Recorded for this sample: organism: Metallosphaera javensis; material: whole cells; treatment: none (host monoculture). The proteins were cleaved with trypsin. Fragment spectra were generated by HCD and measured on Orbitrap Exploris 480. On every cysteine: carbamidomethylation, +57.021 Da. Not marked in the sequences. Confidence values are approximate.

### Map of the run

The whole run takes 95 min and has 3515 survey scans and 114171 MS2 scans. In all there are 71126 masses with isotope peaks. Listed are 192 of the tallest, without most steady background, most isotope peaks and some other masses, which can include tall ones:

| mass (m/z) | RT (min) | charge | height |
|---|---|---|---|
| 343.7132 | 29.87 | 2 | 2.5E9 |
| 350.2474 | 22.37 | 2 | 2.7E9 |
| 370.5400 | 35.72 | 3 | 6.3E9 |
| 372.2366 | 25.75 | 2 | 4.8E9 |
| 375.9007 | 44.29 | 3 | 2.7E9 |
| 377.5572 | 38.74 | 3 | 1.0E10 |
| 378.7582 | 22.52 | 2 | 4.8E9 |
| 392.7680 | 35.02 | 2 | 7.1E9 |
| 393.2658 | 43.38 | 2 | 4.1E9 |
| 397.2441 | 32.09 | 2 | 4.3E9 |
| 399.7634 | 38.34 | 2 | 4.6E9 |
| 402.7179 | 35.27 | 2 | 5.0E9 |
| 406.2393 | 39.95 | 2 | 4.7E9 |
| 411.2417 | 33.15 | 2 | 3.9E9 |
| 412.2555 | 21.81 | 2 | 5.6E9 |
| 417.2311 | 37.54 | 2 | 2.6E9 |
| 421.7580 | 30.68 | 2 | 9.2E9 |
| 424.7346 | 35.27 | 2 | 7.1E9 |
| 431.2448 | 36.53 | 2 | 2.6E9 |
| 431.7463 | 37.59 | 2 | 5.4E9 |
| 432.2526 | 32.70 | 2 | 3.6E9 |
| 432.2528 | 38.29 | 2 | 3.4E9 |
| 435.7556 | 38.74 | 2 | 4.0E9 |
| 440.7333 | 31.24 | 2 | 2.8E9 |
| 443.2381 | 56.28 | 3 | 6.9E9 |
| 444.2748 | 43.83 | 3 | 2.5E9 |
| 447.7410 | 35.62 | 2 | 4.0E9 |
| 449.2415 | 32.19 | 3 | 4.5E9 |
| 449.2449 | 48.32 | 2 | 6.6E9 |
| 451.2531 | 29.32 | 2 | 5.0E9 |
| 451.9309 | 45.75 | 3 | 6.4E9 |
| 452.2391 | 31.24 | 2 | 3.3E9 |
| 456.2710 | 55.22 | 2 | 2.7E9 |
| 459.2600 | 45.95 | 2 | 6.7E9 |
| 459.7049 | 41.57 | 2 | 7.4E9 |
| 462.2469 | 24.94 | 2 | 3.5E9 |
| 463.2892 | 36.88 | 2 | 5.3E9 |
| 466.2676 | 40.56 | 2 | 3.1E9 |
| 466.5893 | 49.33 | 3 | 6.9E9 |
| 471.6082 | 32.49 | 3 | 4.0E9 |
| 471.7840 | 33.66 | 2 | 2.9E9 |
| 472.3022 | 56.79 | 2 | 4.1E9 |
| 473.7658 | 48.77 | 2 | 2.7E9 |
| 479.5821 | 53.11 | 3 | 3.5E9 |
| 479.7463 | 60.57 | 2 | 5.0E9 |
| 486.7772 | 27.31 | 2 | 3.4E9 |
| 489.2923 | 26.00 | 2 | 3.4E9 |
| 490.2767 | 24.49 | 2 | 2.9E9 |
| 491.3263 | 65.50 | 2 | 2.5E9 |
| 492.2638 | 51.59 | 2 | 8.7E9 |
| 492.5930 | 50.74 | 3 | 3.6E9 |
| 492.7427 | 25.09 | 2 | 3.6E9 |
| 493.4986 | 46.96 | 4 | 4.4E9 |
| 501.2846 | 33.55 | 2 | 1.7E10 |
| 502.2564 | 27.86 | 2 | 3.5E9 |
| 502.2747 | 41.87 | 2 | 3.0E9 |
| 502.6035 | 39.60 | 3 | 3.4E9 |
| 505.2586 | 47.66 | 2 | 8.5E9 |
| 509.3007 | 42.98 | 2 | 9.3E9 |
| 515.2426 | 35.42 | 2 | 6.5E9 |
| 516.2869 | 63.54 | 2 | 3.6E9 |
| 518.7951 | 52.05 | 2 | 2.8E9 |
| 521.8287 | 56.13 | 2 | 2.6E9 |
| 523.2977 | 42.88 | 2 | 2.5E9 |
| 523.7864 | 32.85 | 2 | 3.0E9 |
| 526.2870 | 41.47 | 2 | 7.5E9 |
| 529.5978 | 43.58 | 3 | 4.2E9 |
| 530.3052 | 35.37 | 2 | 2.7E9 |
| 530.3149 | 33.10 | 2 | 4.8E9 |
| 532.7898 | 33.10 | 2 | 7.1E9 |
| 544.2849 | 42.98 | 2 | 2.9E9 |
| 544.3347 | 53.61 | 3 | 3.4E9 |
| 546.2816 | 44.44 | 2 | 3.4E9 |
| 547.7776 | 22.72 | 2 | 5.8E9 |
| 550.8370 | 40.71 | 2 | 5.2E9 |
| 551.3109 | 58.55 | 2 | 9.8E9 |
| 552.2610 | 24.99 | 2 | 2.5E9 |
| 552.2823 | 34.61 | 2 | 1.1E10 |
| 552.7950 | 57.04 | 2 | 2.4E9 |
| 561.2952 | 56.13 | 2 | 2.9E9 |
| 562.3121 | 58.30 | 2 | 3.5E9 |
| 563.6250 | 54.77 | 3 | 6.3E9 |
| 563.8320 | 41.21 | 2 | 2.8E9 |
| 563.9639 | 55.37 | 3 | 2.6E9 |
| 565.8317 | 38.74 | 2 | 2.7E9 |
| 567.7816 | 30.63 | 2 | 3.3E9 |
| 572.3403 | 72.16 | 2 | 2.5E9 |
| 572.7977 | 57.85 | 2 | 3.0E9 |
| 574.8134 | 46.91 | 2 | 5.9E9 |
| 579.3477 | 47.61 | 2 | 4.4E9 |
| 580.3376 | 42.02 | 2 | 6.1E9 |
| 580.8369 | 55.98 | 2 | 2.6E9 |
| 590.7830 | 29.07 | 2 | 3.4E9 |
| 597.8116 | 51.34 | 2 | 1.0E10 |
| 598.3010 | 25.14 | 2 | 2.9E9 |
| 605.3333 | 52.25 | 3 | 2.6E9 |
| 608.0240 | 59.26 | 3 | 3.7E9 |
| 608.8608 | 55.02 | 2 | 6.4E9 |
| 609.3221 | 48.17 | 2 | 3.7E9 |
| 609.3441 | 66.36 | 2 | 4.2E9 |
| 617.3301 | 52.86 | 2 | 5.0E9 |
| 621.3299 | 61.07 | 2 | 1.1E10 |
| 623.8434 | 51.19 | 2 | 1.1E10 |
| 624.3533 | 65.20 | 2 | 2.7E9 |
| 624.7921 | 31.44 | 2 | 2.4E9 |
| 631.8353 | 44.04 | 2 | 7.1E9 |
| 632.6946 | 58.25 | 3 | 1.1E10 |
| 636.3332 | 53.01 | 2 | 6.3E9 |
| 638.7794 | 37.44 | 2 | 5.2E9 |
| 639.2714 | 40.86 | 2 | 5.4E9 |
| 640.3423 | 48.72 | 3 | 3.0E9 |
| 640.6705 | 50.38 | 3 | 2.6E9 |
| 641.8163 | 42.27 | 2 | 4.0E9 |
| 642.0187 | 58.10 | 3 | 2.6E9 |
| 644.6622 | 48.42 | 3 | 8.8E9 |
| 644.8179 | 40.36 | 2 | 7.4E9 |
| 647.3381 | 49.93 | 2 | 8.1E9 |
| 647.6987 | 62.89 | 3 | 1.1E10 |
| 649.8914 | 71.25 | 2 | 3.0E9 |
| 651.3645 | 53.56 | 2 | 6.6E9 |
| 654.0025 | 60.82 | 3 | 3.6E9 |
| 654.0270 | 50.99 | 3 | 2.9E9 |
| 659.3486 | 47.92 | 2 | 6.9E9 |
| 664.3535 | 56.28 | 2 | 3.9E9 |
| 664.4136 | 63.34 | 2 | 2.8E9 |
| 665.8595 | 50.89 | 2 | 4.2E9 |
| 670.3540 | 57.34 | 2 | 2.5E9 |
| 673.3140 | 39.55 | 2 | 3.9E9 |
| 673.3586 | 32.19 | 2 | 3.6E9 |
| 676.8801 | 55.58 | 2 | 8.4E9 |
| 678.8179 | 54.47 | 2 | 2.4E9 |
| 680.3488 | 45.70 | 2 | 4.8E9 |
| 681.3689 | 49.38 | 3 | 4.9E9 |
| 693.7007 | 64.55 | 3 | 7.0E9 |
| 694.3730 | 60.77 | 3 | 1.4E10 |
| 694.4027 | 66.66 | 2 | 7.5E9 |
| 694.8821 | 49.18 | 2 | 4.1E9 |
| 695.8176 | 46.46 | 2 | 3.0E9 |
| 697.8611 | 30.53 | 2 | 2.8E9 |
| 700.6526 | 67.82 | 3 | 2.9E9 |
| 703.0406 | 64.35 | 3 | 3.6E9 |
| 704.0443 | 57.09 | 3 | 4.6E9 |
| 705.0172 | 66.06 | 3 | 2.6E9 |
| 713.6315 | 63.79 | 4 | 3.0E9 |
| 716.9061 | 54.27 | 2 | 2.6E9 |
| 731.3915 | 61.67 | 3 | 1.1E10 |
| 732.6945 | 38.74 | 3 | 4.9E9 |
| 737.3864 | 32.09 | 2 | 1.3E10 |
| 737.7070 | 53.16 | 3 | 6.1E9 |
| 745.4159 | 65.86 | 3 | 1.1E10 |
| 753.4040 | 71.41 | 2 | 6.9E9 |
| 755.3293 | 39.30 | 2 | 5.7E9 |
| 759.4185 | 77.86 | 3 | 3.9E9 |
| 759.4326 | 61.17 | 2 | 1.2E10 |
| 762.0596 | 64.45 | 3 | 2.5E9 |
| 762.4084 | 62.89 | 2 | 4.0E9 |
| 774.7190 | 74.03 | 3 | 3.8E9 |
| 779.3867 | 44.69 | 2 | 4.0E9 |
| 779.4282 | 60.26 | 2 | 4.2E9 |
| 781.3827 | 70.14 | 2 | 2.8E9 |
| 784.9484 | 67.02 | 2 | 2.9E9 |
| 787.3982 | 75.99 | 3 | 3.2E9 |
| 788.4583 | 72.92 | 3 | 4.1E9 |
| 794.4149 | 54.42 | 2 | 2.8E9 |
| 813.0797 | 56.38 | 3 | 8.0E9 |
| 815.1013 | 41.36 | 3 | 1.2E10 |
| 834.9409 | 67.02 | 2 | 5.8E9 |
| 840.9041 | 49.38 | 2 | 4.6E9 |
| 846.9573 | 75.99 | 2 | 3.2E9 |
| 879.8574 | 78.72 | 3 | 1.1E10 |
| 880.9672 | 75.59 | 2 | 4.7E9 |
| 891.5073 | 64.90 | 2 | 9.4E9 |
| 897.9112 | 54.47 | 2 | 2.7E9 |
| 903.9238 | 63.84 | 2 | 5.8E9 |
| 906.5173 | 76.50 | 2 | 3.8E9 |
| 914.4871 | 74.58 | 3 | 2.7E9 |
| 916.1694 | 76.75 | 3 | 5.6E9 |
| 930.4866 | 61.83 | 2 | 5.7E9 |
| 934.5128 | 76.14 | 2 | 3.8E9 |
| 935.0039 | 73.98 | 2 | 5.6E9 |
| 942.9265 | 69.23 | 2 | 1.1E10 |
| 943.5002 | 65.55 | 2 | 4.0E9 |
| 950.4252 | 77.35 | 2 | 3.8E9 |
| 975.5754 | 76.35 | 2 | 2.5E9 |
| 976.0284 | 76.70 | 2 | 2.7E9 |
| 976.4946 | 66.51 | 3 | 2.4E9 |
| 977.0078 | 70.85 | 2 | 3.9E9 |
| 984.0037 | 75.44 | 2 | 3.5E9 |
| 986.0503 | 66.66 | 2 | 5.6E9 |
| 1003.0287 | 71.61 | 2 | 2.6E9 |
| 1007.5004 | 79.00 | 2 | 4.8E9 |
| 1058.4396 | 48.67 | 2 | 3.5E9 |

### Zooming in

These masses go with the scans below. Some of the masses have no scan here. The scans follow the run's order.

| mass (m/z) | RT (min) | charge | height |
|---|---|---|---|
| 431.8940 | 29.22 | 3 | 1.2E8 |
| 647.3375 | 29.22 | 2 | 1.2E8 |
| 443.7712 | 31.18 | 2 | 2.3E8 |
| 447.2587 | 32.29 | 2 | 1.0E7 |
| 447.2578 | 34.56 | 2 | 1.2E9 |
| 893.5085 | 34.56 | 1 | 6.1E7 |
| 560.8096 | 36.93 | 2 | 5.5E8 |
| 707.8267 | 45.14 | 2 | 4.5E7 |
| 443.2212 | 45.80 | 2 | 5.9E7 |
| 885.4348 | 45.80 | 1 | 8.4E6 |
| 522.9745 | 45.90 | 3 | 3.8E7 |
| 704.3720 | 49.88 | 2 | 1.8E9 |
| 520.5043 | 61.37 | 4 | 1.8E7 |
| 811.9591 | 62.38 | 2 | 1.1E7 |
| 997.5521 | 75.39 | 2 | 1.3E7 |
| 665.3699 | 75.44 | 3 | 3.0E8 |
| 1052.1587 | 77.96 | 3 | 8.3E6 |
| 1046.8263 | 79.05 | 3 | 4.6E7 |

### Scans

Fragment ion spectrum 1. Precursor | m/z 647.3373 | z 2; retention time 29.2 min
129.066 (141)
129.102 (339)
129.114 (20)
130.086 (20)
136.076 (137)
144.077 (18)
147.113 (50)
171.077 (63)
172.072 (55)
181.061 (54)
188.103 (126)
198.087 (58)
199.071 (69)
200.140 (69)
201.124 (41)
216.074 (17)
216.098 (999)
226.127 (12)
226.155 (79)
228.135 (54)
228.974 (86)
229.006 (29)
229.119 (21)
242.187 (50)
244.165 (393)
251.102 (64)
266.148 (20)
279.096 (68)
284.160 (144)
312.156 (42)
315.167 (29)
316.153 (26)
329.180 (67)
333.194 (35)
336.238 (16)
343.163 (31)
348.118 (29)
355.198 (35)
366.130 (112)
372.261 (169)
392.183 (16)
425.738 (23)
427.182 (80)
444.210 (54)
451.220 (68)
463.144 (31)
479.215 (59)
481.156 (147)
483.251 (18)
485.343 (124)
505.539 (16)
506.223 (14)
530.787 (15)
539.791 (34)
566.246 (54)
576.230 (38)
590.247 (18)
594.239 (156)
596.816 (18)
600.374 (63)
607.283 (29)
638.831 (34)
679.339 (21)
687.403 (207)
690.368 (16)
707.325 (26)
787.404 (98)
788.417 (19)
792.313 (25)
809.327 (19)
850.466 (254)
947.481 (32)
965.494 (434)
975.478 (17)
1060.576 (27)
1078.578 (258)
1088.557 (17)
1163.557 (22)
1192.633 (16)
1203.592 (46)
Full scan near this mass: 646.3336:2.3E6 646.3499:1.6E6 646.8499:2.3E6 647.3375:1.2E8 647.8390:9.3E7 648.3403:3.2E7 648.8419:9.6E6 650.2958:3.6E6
Peptide call: TNLDYSDIKPK
Certainty: 99%
Competing matches: none
Annotation:
m/z 129.102: y1-H2O+
m/z 130.086: y1-NH3+
m/z 136.076: Imm-Y
m/z 147.113: y1+
m/z 188.103: a2+
m/z 198.087: b2-H2O+
m/z 199.071: b2-NH3+
m/z 200.140: internal NL-CO
m/z 201.124: internal LD-CO
m/z 216.098: b2+
m/z 226.155: y2-H2O+
m/z 228.135: internal NL
m/z 229.119: internal LD
m/z 242.187: internal IK
m/z 244.165: y2+
m/z 251.102: internal YS
m/z 279.096: internal DY
m/z 312.156: b3-NH3+
m/z 316.153: internal SDI
m/z 329.180: b3+
m/z 343.163: internal NLD
m/z 348.118: internal DYS-H2O
m/z 366.130: internal DYS
m/z 372.261: y3+
m/z 392.183: internal LDY
m/z 425.738: y7++
m/z 427.182: b4-NH3+
m/z 444.210: b4+
m/z 479.215: internal LDYS
m/z 481.156: internal DYSD
m/z 483.251: y8++
m/z 485.343: y4+
m/z 506.223: internal NLDY
m/z 530.787: y9-H2O++
m/z 539.791: y9++
m/z 590.247: b5-NH3+
m/z 596.816: y10++
m/z 600.374: y5+
m/z 638.831: p-NH3++
m/z 687.403: y6+
m/z 792.313: b7-NH3+
m/z 809.327: b7+
m/z 850.466: y7+
m/z 947.481: y8-H2O+
m/z 965.494: y8+
m/z 1060.576: y9-H2O+
m/z 1078.578: y9+
m/z 1192.633: y10+

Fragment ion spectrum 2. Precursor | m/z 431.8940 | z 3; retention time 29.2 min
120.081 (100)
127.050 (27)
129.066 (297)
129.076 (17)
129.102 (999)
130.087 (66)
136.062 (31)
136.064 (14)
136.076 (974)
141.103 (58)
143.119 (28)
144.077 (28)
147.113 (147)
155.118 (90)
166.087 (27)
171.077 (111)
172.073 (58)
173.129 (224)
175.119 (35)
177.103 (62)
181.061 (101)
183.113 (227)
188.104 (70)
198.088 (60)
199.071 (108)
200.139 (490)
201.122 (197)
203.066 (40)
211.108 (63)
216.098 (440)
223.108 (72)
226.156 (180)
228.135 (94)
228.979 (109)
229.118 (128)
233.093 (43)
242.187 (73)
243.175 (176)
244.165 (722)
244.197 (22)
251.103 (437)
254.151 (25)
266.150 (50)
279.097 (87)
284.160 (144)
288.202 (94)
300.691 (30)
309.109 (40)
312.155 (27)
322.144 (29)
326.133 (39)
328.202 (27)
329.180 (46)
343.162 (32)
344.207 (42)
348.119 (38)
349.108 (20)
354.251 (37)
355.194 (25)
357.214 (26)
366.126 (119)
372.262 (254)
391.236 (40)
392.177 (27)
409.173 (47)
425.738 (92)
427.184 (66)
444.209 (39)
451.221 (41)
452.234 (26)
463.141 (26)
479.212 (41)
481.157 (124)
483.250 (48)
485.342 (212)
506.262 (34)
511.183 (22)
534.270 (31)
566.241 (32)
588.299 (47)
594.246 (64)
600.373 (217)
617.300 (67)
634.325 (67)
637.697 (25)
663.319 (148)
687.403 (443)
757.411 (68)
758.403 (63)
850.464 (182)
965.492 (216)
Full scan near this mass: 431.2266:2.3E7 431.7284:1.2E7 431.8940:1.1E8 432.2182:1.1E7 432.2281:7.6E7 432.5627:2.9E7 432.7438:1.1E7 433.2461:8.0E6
Same neutral mass as scan 1, in a different charge state and at about the same time. Recurring here: that scan's y3+, y4+, y5+, y6+, y7+, y7++, y8+ and y8++.
Peptide call: TNLDYSDIKPK
Certainty: 99%
Competing matches: none
Annotation:
m/z 129.102: y1-H2O+
m/z 130.087: y1-NH3+
m/z 136.076: Imm-Y
m/z 147.113: y1+
m/z 188.104: a2+
m/z 198.088: b2-H2O+
m/z 199.071: b2-NH3+
m/z 200.139: internal NL-CO
m/z 201.122: internal LD-CO
m/z 203.066: internal SD
m/z 216.098: b2+
m/z 223.108: internal YS-CO
m/z 226.156: y2-H2O+
m/z 228.135: internal NL
m/z 229.118: internal LD
m/z 233.093: internal YS-H2O
m/z 242.187: internal IK
m/z 243.175: y4++
m/z 244.165: y2+
m/z 251.103: internal YS
m/z 279.097: internal DY
m/z 300.691: y5++
m/z 312.155: b3-NH3+
m/z 329.180: b3+
m/z 343.162: internal NLD
m/z 344.207: y6++
m/z 348.119: internal DYS-H2O
m/z 354.251: y3-H2O+
m/z 357.214: internal DIK
m/z 366.126: internal DYS
m/z 372.262: y3+
m/z 425.738: y7++
m/z 427.184: b4-NH3+
m/z 444.209: b4+
m/z 479.212: internal LDYS
m/z 481.157: internal DYSD
m/z 483.250: y8++
m/z 485.342: y4+
m/z 588.299: y10-NH3++
m/z 600.373: y5+
m/z 687.403: y6+
m/z 850.464: y7+
m/z 965.492: y8+

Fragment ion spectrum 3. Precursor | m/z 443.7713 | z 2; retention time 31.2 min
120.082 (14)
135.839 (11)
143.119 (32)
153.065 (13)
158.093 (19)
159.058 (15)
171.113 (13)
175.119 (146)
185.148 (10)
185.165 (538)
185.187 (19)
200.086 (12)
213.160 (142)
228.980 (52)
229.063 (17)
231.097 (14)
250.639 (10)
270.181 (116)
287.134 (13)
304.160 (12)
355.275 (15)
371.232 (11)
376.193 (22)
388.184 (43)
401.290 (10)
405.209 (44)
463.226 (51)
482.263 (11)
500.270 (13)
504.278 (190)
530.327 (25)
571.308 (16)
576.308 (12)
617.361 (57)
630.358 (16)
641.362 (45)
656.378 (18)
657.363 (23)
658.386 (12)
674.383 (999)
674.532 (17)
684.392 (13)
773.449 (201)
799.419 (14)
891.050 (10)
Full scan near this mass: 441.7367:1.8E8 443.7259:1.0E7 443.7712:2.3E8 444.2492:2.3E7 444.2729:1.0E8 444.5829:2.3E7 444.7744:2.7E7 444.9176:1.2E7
Peptide call: LVGIVTER
Certainty: 99%
Competing matches: none
Annotation:
m/z 143.119: internal GI-CO
m/z 158.093: y1-NH3+
m/z 171.113: internal GI
m/z 175.119: y1+
m/z 185.165: a2+
m/z 213.160: b2+
m/z 231.097: internal TE
m/z 270.181: b3+
m/z 287.134: y2-NH3+
m/z 304.160: y2+
m/z 388.184: y3-NH3+
m/z 405.209: y3+
m/z 504.278: y4+
m/z 617.361: y5+
m/z 656.378: y6-H2O+
m/z 674.383: y6+
m/z 773.449: y7+

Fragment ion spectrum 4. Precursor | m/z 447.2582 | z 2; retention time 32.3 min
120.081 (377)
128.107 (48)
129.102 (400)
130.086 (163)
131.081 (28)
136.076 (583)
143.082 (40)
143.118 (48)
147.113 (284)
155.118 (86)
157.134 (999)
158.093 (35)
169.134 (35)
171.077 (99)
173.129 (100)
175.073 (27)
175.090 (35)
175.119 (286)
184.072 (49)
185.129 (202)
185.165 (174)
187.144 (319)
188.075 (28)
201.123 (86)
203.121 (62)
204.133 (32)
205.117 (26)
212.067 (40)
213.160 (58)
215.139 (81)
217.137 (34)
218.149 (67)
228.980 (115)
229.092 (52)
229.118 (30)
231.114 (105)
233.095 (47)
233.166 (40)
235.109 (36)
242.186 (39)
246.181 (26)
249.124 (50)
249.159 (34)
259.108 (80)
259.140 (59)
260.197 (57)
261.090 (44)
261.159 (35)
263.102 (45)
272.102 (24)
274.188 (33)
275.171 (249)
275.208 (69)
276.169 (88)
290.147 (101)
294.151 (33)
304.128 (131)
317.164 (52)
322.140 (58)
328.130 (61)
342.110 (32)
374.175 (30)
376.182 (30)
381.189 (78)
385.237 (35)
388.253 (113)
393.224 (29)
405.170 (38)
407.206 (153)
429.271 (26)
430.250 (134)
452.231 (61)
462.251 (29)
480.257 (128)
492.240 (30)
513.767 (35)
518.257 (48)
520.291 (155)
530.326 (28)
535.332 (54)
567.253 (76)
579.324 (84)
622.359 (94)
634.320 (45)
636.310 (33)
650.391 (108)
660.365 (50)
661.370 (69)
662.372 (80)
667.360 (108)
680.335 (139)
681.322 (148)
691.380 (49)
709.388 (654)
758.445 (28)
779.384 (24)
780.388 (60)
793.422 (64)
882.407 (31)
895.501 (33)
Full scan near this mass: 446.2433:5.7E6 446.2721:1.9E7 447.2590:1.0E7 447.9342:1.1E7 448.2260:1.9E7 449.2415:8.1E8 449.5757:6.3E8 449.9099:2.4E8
Peptide call: AISSFIGAK
Certainty: 99%
Competing matches: none
Annotation:
m/z 120.081: Imm-F
m/z 129.102: y1-H2O+
m/z 130.086: y1-NH3+
m/z 147.113: y1+
m/z 157.134: a2+
m/z 185.129: b2+
m/z 201.123: y2-NH3+
m/z 218.149: y2+
m/z 275.171: y3+
m/z 304.128: internal SSF-H2O
m/z 322.140: internal SSF
m/z 388.253: y4+
m/z 622.359: y6+
m/z 691.380: y7-H2O+
m/z 709.388: y7+

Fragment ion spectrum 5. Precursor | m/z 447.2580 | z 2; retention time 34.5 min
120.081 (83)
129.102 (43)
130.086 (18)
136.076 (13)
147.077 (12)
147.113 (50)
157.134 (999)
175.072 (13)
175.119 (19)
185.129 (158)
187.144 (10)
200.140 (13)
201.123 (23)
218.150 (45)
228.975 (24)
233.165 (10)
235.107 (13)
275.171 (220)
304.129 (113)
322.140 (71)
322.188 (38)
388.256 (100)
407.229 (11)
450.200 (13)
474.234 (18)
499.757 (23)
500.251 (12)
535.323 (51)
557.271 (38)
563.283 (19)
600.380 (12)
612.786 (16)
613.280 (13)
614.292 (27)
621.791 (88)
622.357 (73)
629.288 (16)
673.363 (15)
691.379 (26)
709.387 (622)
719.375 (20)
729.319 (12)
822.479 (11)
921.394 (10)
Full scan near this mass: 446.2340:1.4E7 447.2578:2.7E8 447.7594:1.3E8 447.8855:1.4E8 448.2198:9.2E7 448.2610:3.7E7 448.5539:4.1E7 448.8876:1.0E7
The same precursor as scan 4, but 2 min later. Shared peaks include that scan's b2+, y1+, y2+, y3+, y4+, y6+ and y7+.
Peptide call: AISSFIGAK
Certainty: 99%
Competing matches: none
Annotation:
m/z 120.081: Imm-F
m/z 129.102: y1-H2O+
m/z 130.086: y1-NH3+
m/z 147.077: internal SS-CO
m/z 147.113: y1+
m/z 157.134: a2+
m/z 175.072: internal SS
m/z 185.129: b2+
m/z 200.140: y2-H2O+
m/z 201.123: y2-NH3+
m/z 218.150: y2+
m/z 235.107: internal SF
m/z 275.171: y3+
m/z 304.129: internal SSF-H2O
m/z 322.140: internal SSF
m/z 388.256: y4+
m/z 535.323: y5+
m/z 622.357: y6+
m/z 691.379: y7-H2O+
m/z 709.387: y7+
m/z 822.479: y8+

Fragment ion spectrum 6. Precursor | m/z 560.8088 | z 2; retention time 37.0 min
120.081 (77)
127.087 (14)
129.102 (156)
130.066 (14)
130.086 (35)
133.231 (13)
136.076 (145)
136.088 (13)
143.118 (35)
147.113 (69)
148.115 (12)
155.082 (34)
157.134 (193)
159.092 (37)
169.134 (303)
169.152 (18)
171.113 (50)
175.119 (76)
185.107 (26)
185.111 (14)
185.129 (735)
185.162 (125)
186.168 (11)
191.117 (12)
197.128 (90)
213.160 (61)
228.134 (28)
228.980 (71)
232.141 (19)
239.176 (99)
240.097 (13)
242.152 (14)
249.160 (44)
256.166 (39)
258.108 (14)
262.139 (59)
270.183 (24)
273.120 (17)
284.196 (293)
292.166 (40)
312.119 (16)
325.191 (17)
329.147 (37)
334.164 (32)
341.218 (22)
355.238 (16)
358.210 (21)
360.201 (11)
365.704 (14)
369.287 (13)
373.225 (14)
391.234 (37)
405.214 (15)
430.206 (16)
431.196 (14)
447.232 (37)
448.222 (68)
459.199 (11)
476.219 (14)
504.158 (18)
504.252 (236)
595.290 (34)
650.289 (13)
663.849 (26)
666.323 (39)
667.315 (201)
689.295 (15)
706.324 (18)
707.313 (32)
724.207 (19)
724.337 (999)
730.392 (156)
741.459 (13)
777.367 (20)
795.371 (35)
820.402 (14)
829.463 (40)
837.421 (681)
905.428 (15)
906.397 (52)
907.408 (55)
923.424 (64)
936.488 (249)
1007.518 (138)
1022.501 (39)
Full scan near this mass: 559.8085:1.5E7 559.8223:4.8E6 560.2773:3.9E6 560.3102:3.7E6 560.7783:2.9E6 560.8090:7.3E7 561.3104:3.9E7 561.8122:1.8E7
Peptide call: IAVLGYGSQGR
Certainty: 99%
Competing matches: none
Annotation:
m/z 136.076: Imm-Y
m/z 143.118: internal AV-CO
m/z 157.134: a2+
m/z 171.113: internal AV
m/z 175.119: y1+
m/z 185.129: b2+
m/z 213.160: internal VL
m/z 232.141: y2+
m/z 270.183: internal VLG
m/z 273.120: internal GSQ
m/z 284.196: b3+
m/z 334.164: y6++
m/z 341.218: internal AVLG
m/z 360.201: y3+
m/z 430.206: y4-NH3+
m/z 447.232: y4+
m/z 504.252: y5+
m/z 650.289: y6-NH3+
m/z 667.315: y6+
m/z 706.324: y7-H2O+
m/z 707.313: y7-NH3+
m/z 724.337: y7+
m/z 820.402: y8-NH3+
m/z 837.421: y8+
m/z 936.488: y9+
m/z 1007.518: y10+

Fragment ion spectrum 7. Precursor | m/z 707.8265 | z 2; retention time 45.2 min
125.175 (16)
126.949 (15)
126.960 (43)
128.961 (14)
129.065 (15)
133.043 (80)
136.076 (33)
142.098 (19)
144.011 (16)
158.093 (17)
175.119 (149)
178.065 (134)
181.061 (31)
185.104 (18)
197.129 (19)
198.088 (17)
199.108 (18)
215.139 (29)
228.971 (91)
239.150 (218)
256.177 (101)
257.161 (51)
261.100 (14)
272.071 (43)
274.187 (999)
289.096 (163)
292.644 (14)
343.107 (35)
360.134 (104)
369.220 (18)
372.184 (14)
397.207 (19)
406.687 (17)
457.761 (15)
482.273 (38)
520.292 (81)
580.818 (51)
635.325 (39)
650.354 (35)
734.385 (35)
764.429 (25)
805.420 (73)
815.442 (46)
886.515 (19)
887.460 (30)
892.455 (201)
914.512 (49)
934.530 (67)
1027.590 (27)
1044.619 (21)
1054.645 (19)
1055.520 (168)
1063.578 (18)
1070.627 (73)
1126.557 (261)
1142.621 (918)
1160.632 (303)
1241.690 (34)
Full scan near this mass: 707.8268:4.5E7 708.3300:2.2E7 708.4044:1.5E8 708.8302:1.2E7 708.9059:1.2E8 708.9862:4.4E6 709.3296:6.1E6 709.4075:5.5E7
Peptide call: unidentified

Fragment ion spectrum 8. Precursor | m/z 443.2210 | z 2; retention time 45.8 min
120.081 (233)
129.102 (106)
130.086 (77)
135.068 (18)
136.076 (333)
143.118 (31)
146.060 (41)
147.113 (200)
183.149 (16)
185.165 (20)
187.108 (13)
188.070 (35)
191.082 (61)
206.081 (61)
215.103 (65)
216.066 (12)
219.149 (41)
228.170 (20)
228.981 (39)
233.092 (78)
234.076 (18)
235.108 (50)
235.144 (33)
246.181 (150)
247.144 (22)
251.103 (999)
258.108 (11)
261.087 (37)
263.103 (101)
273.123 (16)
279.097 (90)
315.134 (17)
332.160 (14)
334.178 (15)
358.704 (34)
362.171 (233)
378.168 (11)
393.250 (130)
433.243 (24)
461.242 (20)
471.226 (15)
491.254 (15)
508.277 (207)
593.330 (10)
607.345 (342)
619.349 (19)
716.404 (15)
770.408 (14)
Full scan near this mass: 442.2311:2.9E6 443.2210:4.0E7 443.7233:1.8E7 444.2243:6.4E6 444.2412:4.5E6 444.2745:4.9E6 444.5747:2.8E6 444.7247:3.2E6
Peptide call: DYVDFVK
Certainty: 99%
Competing matches: none
Annotation:
m/z 120.081: Imm-F
m/z 129.102: y1-H2O+
m/z 130.086: y1-NH3+
m/z 136.076: Imm-Y
m/z 147.113: y1+
m/z 187.108: internal VD-CO
m/z 215.103: internal VD
m/z 219.149: internal FV-CO
m/z 228.170: y2-H2O+
m/z 235.108: internal DF-CO
m/z 246.181: y2+
m/z 247.144: internal FV
m/z 251.103: a2+
m/z 261.087: b2-H2O+
m/z 263.103: internal DF
m/z 279.097: b2+
m/z 362.171: internal VDF
m/z 378.168: b3+
m/z 393.250: y3+
m/z 461.242: internal VDFV
m/z 491.254: y4-NH3+
m/z 508.277: y4+
m/z 607.345: y5+
m/z 770.408: y6+

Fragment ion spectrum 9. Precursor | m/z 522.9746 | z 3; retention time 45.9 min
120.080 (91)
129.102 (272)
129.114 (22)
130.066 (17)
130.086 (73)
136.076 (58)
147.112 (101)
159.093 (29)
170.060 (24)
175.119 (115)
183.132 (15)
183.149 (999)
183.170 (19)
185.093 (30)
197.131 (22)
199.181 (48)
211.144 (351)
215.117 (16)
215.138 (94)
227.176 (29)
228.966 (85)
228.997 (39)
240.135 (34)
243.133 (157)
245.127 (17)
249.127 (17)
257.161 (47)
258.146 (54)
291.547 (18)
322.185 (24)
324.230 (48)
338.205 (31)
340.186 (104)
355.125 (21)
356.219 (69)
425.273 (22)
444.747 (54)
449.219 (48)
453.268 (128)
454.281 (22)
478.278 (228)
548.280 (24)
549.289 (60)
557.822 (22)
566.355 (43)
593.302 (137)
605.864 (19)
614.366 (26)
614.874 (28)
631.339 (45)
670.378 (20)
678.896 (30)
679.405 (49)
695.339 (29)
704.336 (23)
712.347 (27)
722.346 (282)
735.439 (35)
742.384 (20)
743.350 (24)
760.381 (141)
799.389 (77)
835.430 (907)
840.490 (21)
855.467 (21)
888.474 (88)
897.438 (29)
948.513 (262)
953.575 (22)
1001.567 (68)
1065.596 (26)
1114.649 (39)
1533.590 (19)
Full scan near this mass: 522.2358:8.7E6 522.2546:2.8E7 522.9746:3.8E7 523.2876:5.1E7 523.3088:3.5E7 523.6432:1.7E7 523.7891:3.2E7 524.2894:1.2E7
Peptide call: PLEILLKEENLQK
Certainty: 99%
Competing matches: none
Annotation:
m/z 129.102: y1-H2O+
m/z 130.086: y1-NH3+
m/z 147.112: y1+
m/z 183.149: a2+
m/z 211.144: b2+
m/z 257.161: y2-H2O+
m/z 258.146: y2-NH3+
m/z 338.205: internal LEI-H2O
m/z 340.186: b3+
m/z 356.219: internal LEI
m/z 425.273: a4+
m/z 444.747: y7++
m/z 453.268: b4+
m/z 557.822: y9++
m/z 566.355: b5+
m/z 605.864: y10-NH3++
m/z 614.366: y10++
m/z 631.339: y5+
m/z 670.378: y11-NH3++
m/z 678.896: y11++
m/z 735.439: y12++
m/z 742.384: y6-H2O+
m/z 743.350: y6-NH3+
m/z 760.381: y6+
m/z 888.474: y7+
m/z 1001.567: y8+
m/z 1114.649: y9+

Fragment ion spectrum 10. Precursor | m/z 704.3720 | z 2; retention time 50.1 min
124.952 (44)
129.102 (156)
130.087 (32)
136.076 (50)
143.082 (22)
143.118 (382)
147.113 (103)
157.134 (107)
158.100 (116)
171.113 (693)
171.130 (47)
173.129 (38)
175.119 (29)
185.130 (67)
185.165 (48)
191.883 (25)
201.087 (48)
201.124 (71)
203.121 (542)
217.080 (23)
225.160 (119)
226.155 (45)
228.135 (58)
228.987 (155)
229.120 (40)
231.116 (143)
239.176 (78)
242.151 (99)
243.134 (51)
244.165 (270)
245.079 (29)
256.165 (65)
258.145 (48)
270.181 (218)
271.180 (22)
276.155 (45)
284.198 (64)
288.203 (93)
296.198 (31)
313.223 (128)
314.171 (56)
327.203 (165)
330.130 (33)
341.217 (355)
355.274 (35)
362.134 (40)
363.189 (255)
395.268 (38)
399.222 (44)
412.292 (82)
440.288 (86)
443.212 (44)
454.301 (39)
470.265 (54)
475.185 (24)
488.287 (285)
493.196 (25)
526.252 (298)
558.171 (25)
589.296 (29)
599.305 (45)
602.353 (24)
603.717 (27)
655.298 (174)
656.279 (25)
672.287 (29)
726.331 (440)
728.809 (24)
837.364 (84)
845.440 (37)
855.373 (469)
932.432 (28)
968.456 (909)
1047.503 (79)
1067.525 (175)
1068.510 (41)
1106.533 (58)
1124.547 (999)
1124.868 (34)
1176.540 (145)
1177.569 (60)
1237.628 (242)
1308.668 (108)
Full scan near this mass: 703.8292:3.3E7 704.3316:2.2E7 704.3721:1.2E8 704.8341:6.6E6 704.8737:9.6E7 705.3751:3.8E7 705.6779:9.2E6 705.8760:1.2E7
Peptide call: VAIGVLEAEYSEK
Certainty: 99%
Competing matches: none
Annotation:
m/z 129.102: y1-H2O+
m/z 130.087: y1-NH3+
m/z 136.076: Imm-Y
m/z 143.118: a2+
m/z 147.113: y1+
m/z 157.134: internal AI-CO
m/z 171.113: b2+
m/z 185.130: internal AI
m/z 201.087: internal EA
m/z 217.080: internal SE
m/z 242.151: internal AIG
m/z 243.134: internal LE
m/z 258.145: y2-H2O+
m/z 270.181: internal IGV
m/z 276.155: y2+
m/z 284.198: b3+
m/z 313.223: a4+
m/z 314.171: internal LEA
m/z 330.130: internal EAE
m/z 341.217: b4+
m/z 363.189: y3+
m/z 399.222: internal GVLE
m/z 412.292: a5+
m/z 440.288: b5+
m/z 443.212: internal LEAE
m/z 493.196: internal EAEY
m/z 526.252: y4+
m/z 655.298: y5+
m/z 726.331: y6+
m/z 837.364: y7-H2O+
m/z 855.373: y7+
m/z 968.456: y8+
m/z 1067.525: y9+
m/z 1106.533: y10-H2O+
m/z 1124.547: y10+
m/z 1237.628: y11+
m/z 1308.668: y12+

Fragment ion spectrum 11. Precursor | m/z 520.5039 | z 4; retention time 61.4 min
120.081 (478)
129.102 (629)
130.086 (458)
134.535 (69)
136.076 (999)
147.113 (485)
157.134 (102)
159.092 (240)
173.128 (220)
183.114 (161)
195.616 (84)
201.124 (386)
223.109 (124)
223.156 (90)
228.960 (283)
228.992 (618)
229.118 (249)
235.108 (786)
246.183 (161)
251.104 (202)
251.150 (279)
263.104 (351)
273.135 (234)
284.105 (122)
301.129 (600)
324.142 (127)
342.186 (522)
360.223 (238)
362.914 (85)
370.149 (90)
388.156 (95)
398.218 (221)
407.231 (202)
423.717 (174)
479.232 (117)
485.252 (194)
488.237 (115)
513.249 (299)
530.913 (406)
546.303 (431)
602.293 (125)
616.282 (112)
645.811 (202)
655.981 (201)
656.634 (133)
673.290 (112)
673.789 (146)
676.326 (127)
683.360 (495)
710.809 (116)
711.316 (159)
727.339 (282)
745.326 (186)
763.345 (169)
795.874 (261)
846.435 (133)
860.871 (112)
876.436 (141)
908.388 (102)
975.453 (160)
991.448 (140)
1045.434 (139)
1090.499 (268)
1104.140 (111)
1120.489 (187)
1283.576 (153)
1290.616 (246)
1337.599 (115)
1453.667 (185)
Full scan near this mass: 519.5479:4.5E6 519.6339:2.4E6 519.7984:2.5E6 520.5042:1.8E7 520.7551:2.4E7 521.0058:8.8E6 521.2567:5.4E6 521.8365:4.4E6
Peptide call: IDFLHYSIDEYHWNVK
Certainty: 99%
Competing matches: none
Annotation:
m/z 120.081: Imm-F
m/z 129.102: y1-H2O+
m/z 130.086: y1-NH3+
m/z 136.076: Imm-Y
m/z 147.113: y1+
m/z 159.092: Imm-W
m/z 201.124: a2+
m/z 223.109: internal YS-CO
m/z 223.156: internal LH-CO
m/z 229.118: b2+
m/z 235.108: internal DF-CO
m/z 246.183: y2+
m/z 251.104: internal YS
m/z 251.150: internal LH
m/z 263.104: internal DF
m/z 273.135: internal HY-CO
m/z 301.129: internal HY
m/z 342.186: y5++
m/z 360.223: y3+
m/z 398.218: internal FLH
m/z 423.717: y6++
m/z 479.232: y7-H2O++
m/z 488.237: y7++
m/z 513.249: internal DFLH
m/z 530.913: y12+++
m/z 546.303: y4+
m/z 602.293: y9++
m/z 645.811: y10++
m/z 655.981: y15+++
m/z 683.360: y5+
m/z 727.339: y11++
m/z 795.874: y12++
m/z 846.435: y6+
m/z 876.436: b7+
m/z 975.453: y7+
m/z 1090.499: y8+
m/z 1290.616: y10+
m/z 1453.667: y11+

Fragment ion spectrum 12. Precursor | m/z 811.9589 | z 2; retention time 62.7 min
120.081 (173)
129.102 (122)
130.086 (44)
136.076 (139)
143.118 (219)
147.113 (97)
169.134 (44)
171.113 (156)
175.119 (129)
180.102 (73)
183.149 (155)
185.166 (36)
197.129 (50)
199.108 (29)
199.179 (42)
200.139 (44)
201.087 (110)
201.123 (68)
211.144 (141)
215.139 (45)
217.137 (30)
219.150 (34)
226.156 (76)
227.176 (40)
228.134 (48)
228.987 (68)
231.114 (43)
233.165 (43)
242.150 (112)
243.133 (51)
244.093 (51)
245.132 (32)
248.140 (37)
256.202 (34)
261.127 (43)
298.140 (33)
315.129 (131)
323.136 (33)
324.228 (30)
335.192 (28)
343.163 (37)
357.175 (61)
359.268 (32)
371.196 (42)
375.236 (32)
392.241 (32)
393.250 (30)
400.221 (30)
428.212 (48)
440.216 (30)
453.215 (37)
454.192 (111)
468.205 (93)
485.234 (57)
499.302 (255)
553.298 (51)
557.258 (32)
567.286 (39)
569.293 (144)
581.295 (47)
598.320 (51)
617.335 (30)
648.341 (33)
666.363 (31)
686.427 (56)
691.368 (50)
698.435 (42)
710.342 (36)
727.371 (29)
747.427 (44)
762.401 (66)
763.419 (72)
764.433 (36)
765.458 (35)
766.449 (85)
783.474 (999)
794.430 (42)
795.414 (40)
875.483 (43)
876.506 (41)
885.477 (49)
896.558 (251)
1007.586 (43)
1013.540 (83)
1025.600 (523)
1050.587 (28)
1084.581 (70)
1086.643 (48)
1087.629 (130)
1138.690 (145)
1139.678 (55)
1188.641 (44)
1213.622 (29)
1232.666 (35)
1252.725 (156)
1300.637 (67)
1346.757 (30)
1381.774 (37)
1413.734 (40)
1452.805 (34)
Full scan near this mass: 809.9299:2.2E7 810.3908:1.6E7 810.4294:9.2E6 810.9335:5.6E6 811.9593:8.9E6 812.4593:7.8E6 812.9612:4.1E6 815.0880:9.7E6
Peptide call: AVAENIELPPTILSR
Certainty: 99%
Competing matches: none
Annotation:
m/z 143.118: a2+
m/z 171.113: b2+
m/z 175.119: y1+
m/z 183.149: internal LP-CO
m/z 197.129: internal TI-H2O
m/z 199.108: internal PT
m/z 199.179: internal IL-CO
m/z 200.139: internal NI-CO
m/z 201.087: internal AE
m/z 201.123: internal LS
m/z 211.144: internal LP
m/z 215.139: internal TI
m/z 227.176: internal IL
m/z 228.134: internal NI
m/z 242.150: b3+
m/z 243.133: internal IE
m/z 244.093: internal EN
m/z 315.129: internal AEN
m/z 357.175: internal ENI
m/z 371.196: b4+
m/z 375.236: y3+
m/z 392.241: y7++
m/z 428.212: internal AENI
m/z 468.205: b5-NH3+
m/z 485.234: b5+
m/z 581.295: b6-NH3+
m/z 598.320: b6+
m/z 686.427: y6+
m/z 710.342: b7-NH3+
m/z 727.371: b7+
m/z 765.458: y7-H2O+
m/z 766.449: y7-NH3+
m/z 783.474: y7+
m/z 896.558: y8+
m/z 1007.586: y9-H2O+
m/z 1025.600: y9+
m/z 1138.690: y10+
m/z 1252.725: y11+
m/z 1381.774: y12+
m/z 1452.805: y13+

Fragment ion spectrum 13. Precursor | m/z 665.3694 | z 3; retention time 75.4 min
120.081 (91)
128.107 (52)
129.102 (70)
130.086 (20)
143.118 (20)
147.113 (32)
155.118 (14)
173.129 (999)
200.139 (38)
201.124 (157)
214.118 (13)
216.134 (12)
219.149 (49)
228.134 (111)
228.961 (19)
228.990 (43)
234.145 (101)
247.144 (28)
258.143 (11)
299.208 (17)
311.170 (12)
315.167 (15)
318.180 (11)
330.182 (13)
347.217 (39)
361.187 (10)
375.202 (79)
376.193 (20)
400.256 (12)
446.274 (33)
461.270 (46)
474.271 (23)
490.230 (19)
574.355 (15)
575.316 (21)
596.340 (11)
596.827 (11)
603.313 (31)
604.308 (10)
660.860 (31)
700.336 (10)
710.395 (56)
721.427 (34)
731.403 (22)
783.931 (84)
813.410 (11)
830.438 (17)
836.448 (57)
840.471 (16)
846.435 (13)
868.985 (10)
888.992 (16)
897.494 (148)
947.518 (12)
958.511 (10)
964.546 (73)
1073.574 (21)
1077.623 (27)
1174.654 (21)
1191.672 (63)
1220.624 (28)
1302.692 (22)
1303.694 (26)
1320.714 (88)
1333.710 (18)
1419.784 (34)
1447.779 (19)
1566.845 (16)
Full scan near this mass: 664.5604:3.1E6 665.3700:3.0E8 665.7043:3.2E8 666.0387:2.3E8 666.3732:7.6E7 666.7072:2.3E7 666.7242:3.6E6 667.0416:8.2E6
Peptide call: TVGGIFVENLKDFLNLSK
Certainty: 99%
Competing matches: none
Annotation:
m/z 120.081: Imm-F
m/z 129.102: y1-H2O+
m/z 130.086: y1-NH3+
m/z 147.113: y1+
m/z 173.129: a2+
m/z 200.139: internal NL-CO
m/z 201.124: b2+
m/z 214.118: internal VGG
m/z 216.134: y2-H2O+
m/z 219.149: internal FV-CO
m/z 228.134: internal NL
m/z 234.145: y2+
m/z 247.144: internal FV
m/z 258.143: b3+
m/z 315.167: b4+
m/z 318.180: internal GIF
m/z 375.202: internal FLN
m/z 461.270: y4+
m/z 490.230: internal FVEN
m/z 574.355: y5+
m/z 575.316: b6+
m/z 596.340: y10++
m/z 660.860: y11++
m/z 710.395: y12++
m/z 721.427: y6+
m/z 783.931: y13++
m/z 836.448: y7+
m/z 840.471: y14++
m/z 868.985: y15++
m/z 897.494: y16++
m/z 947.518: y8-NH3+
m/z 964.546: y8+
m/z 1077.623: y9+
m/z 1174.654: y10-NH3+
m/z 1191.672: y10+
m/z 1302.692: y11-H2O+
m/z 1303.694: y11-NH3+
m/z 1320.714: y11+
m/z 1419.784: y12+
m/z 1566.845: y13+

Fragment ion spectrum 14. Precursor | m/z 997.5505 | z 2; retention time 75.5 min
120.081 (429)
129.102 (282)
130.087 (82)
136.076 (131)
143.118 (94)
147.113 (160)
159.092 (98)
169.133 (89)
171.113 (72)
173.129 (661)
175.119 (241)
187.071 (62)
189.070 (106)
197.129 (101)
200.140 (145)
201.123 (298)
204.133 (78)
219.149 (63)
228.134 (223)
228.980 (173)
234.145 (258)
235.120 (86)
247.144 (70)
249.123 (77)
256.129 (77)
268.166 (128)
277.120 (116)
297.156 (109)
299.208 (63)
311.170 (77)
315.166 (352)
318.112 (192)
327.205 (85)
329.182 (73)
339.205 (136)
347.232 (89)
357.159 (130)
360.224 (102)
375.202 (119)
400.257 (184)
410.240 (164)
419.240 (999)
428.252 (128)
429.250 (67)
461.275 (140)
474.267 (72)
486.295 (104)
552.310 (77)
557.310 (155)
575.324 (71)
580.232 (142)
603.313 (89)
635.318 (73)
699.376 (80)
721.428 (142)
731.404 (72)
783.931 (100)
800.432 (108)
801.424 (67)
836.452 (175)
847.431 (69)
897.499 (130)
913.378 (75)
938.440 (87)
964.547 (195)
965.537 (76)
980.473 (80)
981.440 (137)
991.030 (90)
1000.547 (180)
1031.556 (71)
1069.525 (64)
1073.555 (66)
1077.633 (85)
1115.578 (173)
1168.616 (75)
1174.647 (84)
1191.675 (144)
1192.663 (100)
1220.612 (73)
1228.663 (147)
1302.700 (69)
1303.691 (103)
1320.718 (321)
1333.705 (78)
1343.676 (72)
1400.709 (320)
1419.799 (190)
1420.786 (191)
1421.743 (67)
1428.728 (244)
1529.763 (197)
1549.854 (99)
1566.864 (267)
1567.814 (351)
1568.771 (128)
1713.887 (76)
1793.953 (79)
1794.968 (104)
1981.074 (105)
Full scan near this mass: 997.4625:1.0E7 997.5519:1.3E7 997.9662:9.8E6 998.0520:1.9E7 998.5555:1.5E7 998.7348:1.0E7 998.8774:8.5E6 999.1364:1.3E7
Same neutral mass as scan 13, in a different charge state and at about the same time. The peaks in common include that scan's y8+, y9+, y10+, y11+, y12+, y13+, y13++ and y16++.
Peptide call: TVGGIFVENLKDFLNLSK
Certainty: 99%
Competing matches: none
Annotation:
m/z 120.081: Imm-F
m/z 129.102: y1-H2O+
m/z 130.087: y1-NH3+
m/z 147.113: y1+
m/z 173.129: a2+
m/z 201.123: b2+
m/z 228.134: internal GGI
m/z 234.145: y2+
m/z 297.156: b4-H2O+
m/z 315.166: b4+
m/z 327.205: internal VGGI
m/z 347.232: y3+
m/z 375.202: internal FLN
m/z 400.257: a5+
m/z 410.240: b5-H2O+
m/z 428.252: b5+
m/z 461.275: y4+
m/z 557.310: b6-H2O+
m/z 575.324: b6+
m/z 721.428: y6+
m/z 783.931: y13++
m/z 836.452: y7+
m/z 897.499: y16++
m/z 964.547: y8+
m/z 1077.633: y9+
m/z 1174.647: y10-NH3+
m/z 1191.675: y10+
m/z 1302.700: y11-H2O+
m/z 1303.691: y11-NH3+
m/z 1320.718: y11+
m/z 1419.799: y12+
m/z 1566.864: y13+

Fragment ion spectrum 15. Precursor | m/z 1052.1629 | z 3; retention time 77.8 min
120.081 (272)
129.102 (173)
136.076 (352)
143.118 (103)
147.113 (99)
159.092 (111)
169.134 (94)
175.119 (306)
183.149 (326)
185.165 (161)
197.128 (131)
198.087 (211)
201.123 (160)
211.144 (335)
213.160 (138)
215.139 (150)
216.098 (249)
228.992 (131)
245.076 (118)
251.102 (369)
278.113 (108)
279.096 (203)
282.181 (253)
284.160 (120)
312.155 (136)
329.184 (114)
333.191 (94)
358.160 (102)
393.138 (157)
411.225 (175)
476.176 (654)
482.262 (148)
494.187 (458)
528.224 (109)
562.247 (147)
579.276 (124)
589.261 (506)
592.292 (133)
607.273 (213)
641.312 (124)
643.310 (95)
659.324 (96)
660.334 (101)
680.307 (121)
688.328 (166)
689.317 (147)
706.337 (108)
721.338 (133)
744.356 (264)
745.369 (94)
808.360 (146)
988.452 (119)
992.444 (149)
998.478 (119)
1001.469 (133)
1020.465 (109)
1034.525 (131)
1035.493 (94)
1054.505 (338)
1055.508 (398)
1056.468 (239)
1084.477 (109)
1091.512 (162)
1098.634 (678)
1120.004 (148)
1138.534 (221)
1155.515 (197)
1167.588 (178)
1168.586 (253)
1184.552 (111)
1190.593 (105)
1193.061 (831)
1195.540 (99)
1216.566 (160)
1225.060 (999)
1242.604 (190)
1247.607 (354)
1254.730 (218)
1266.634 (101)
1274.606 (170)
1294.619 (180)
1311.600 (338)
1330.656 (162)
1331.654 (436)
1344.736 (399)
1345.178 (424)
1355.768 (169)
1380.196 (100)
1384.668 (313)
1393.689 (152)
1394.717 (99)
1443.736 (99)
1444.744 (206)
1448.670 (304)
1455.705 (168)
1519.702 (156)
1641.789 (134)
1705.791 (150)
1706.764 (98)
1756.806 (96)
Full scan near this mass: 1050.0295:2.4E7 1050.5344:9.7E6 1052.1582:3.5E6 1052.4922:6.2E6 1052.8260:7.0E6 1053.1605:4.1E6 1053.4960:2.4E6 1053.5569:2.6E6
Peptide call: DYNTLVPIAEAFDWGHGVITM(+15.99)GASMESAR
Certainty: 90%
Competing matches: none
Annotation:
m/z 120.081: Imm-F
m/z 136.076: Imm-Y
m/z 159.092: Imm-W
m/z 175.119: y1+
m/z 198.087: internal GAS-H2O
m/z 216.098: internal GAS
m/z 251.102: a2+
m/z 279.096: b2+
m/z 282.181: internal PIA
m/z 329.184: internal NTL
m/z 333.191: y3+
m/z 393.138: b3+
m/z 411.225: internal PIAE
m/z 476.176: b4-H2O+
m/z 482.262: internal PIAEA
m/z 494.187: b4+
m/z 579.276: a5+
m/z 589.261: b5-H2O+
m/z 607.273: b5+
m/z 680.307: y6+
m/z 688.328: b6-H2O+
m/z 689.317: b6-NH3+
m/z 706.337: b6+
m/z 808.360: y8+
m/z 992.444: y10-CH4SO+
m/z 1084.477: y20++
m/z 1120.004: y21++
m/z 1216.566: y23-NH3++
m/z 1225.060: y23++
m/z 1242.604: y24-CH4SO++
m/z 1274.606: y24++
m/z 1455.705: y15-CH4SO+
m/z 1519.702: y15+
m/z 1641.789: y16-CH4SO+
m/z 1705.791: y16+
m/z 1756.806: y17-CH4SO+

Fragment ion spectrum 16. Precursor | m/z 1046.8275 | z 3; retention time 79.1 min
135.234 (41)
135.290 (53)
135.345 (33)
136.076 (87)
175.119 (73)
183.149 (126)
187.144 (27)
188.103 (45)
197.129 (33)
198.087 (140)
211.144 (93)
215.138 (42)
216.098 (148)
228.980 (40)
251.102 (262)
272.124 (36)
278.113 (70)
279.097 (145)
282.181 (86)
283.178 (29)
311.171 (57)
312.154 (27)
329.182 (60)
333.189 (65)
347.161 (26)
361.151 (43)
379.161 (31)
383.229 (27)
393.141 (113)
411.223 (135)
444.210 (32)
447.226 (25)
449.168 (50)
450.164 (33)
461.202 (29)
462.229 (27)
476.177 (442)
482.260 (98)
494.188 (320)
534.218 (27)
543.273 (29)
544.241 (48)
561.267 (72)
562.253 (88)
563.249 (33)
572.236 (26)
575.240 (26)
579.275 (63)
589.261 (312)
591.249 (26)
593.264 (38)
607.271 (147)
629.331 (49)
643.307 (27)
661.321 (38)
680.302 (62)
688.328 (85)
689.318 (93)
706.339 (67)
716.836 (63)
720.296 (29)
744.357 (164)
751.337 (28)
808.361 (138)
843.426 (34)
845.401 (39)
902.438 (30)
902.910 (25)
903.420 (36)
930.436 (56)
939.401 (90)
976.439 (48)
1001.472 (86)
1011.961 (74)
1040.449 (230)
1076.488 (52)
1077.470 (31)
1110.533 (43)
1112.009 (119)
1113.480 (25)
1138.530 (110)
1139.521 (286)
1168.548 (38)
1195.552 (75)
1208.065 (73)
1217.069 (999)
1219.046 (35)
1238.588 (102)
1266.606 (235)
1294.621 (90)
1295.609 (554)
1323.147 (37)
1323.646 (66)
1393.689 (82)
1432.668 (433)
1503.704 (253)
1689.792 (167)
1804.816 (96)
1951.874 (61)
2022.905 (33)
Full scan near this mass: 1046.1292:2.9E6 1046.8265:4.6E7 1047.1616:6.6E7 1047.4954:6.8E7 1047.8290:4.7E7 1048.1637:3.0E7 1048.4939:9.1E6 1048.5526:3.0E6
Compared with scan 15, the neutral mass is about 16.01 Da lighter. Recurring here: that scan's b3+, b4+, b5+, b6+, y1+, y3+, y6+ and y8+. Shifted by that mass, divided by the ion's charge: that scan's y15+ to 1503.704, y16+ to 1689.792, y20++ to 1076.488, y21++ to 1112.009, y23++ to 1217.069.
Peptide call: DYNTLVPIAEAFDWGHGVITMGASMESAR
Certainty: 95%
Competing matches: none
Annotation:
m/z 136.076: Imm-Y
m/z 175.119: y1+
m/z 183.149: internal PI-CO
m/z 187.144: internal TL-CO
m/z 188.103: internal NT-CO
m/z 197.129: internal VP
m/z 198.087: internal NT-H2O
m/z 211.144: internal PI
m/z 215.138: internal TL
m/z 216.098: internal NT
m/z 251.102: a2+
m/z 272.124: internal AEA
m/z 278.113: internal YN
m/z 279.097: b2+
m/z 282.181: internal PIA
m/z 311.171: internal NTL-H2O
m/z 329.182: internal NTL
m/z 333.189: y3+
m/z 361.151: internal YNT-H2O
m/z 379.161: internal YNT
m/z 393.141: b3+
m/z 411.223: internal PIAE
m/z 461.202: y9-H2O++
m/z 462.229: y4+
m/z 476.177: b4-H2O+
m/z 482.260: internal PIAEA
m/z 494.188: b4+
m/z 579.275: a5+
m/z 589.261: b5-H2O+
m/z 593.264: y5+
m/z 607.271: b5+
m/z 629.331: internal PIAEAF
m/z 680.302: y6+
m/z 688.328: b6-H2O+
m/z 689.318: b6-NH3+
m/z 706.339: b6+
m/z 751.337: y7+
m/z 808.361: y8+
m/z 845.401: y16++
m/z 902.910: y17++
m/z 939.401: y9+
m/z 976.439: y18++
m/z 1011.961: y19++
m/z 1040.449: y10+
m/z 1076.488: y20++
m/z 1112.009: y21++
m/z 1168.548: y22++
m/z 1208.065: y23-H2O++
m/z 1217.069: y23++
m/z 1266.606: y24++
m/z 1323.147: y25++
m/z 1323.646: y25++ iso1
m/z 1432.668: b13-NH3+
m/z 1503.704: y15+
m/z 1689.792: y16+
m/z 1804.816: y17+
m/z 1951.874: y18+
m/z 2022.905: y19+

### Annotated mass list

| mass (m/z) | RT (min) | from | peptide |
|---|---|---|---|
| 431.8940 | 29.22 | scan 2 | TNLDYSDIKPK |
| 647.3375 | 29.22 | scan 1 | TNLDYSDIKPK |
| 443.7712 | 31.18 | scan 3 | LVGIVTER |
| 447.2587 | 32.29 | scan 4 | AISSFIGAK |
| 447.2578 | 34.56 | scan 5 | AISSFIGAK |
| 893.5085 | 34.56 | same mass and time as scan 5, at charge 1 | AISSFIGAK |
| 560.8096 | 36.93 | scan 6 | IAVLGYGSQGR |
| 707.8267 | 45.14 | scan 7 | unassigned |
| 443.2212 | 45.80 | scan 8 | DYVDFVK |
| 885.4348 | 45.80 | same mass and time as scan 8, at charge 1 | DYVDFVK |
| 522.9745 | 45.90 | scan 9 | PLEILLKEENLQK |
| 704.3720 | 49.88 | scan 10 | VAIGVLEAEYSEK |
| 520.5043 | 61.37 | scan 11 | IDFLHYSIDEYHWNVK |
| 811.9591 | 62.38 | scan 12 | AVAENIELPPTILSR |
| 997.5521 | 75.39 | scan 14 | TVGGIFVENLKDFLNLSK |
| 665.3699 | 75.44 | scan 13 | TVGGIFVENLKDFLNLSK |
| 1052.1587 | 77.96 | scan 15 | DYNTLVPIAEAFDWGHGVITM(+15.99)GASMESAR |
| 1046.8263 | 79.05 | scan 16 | DYNTLVPIAEAFDWGHGVITMGASMESAR |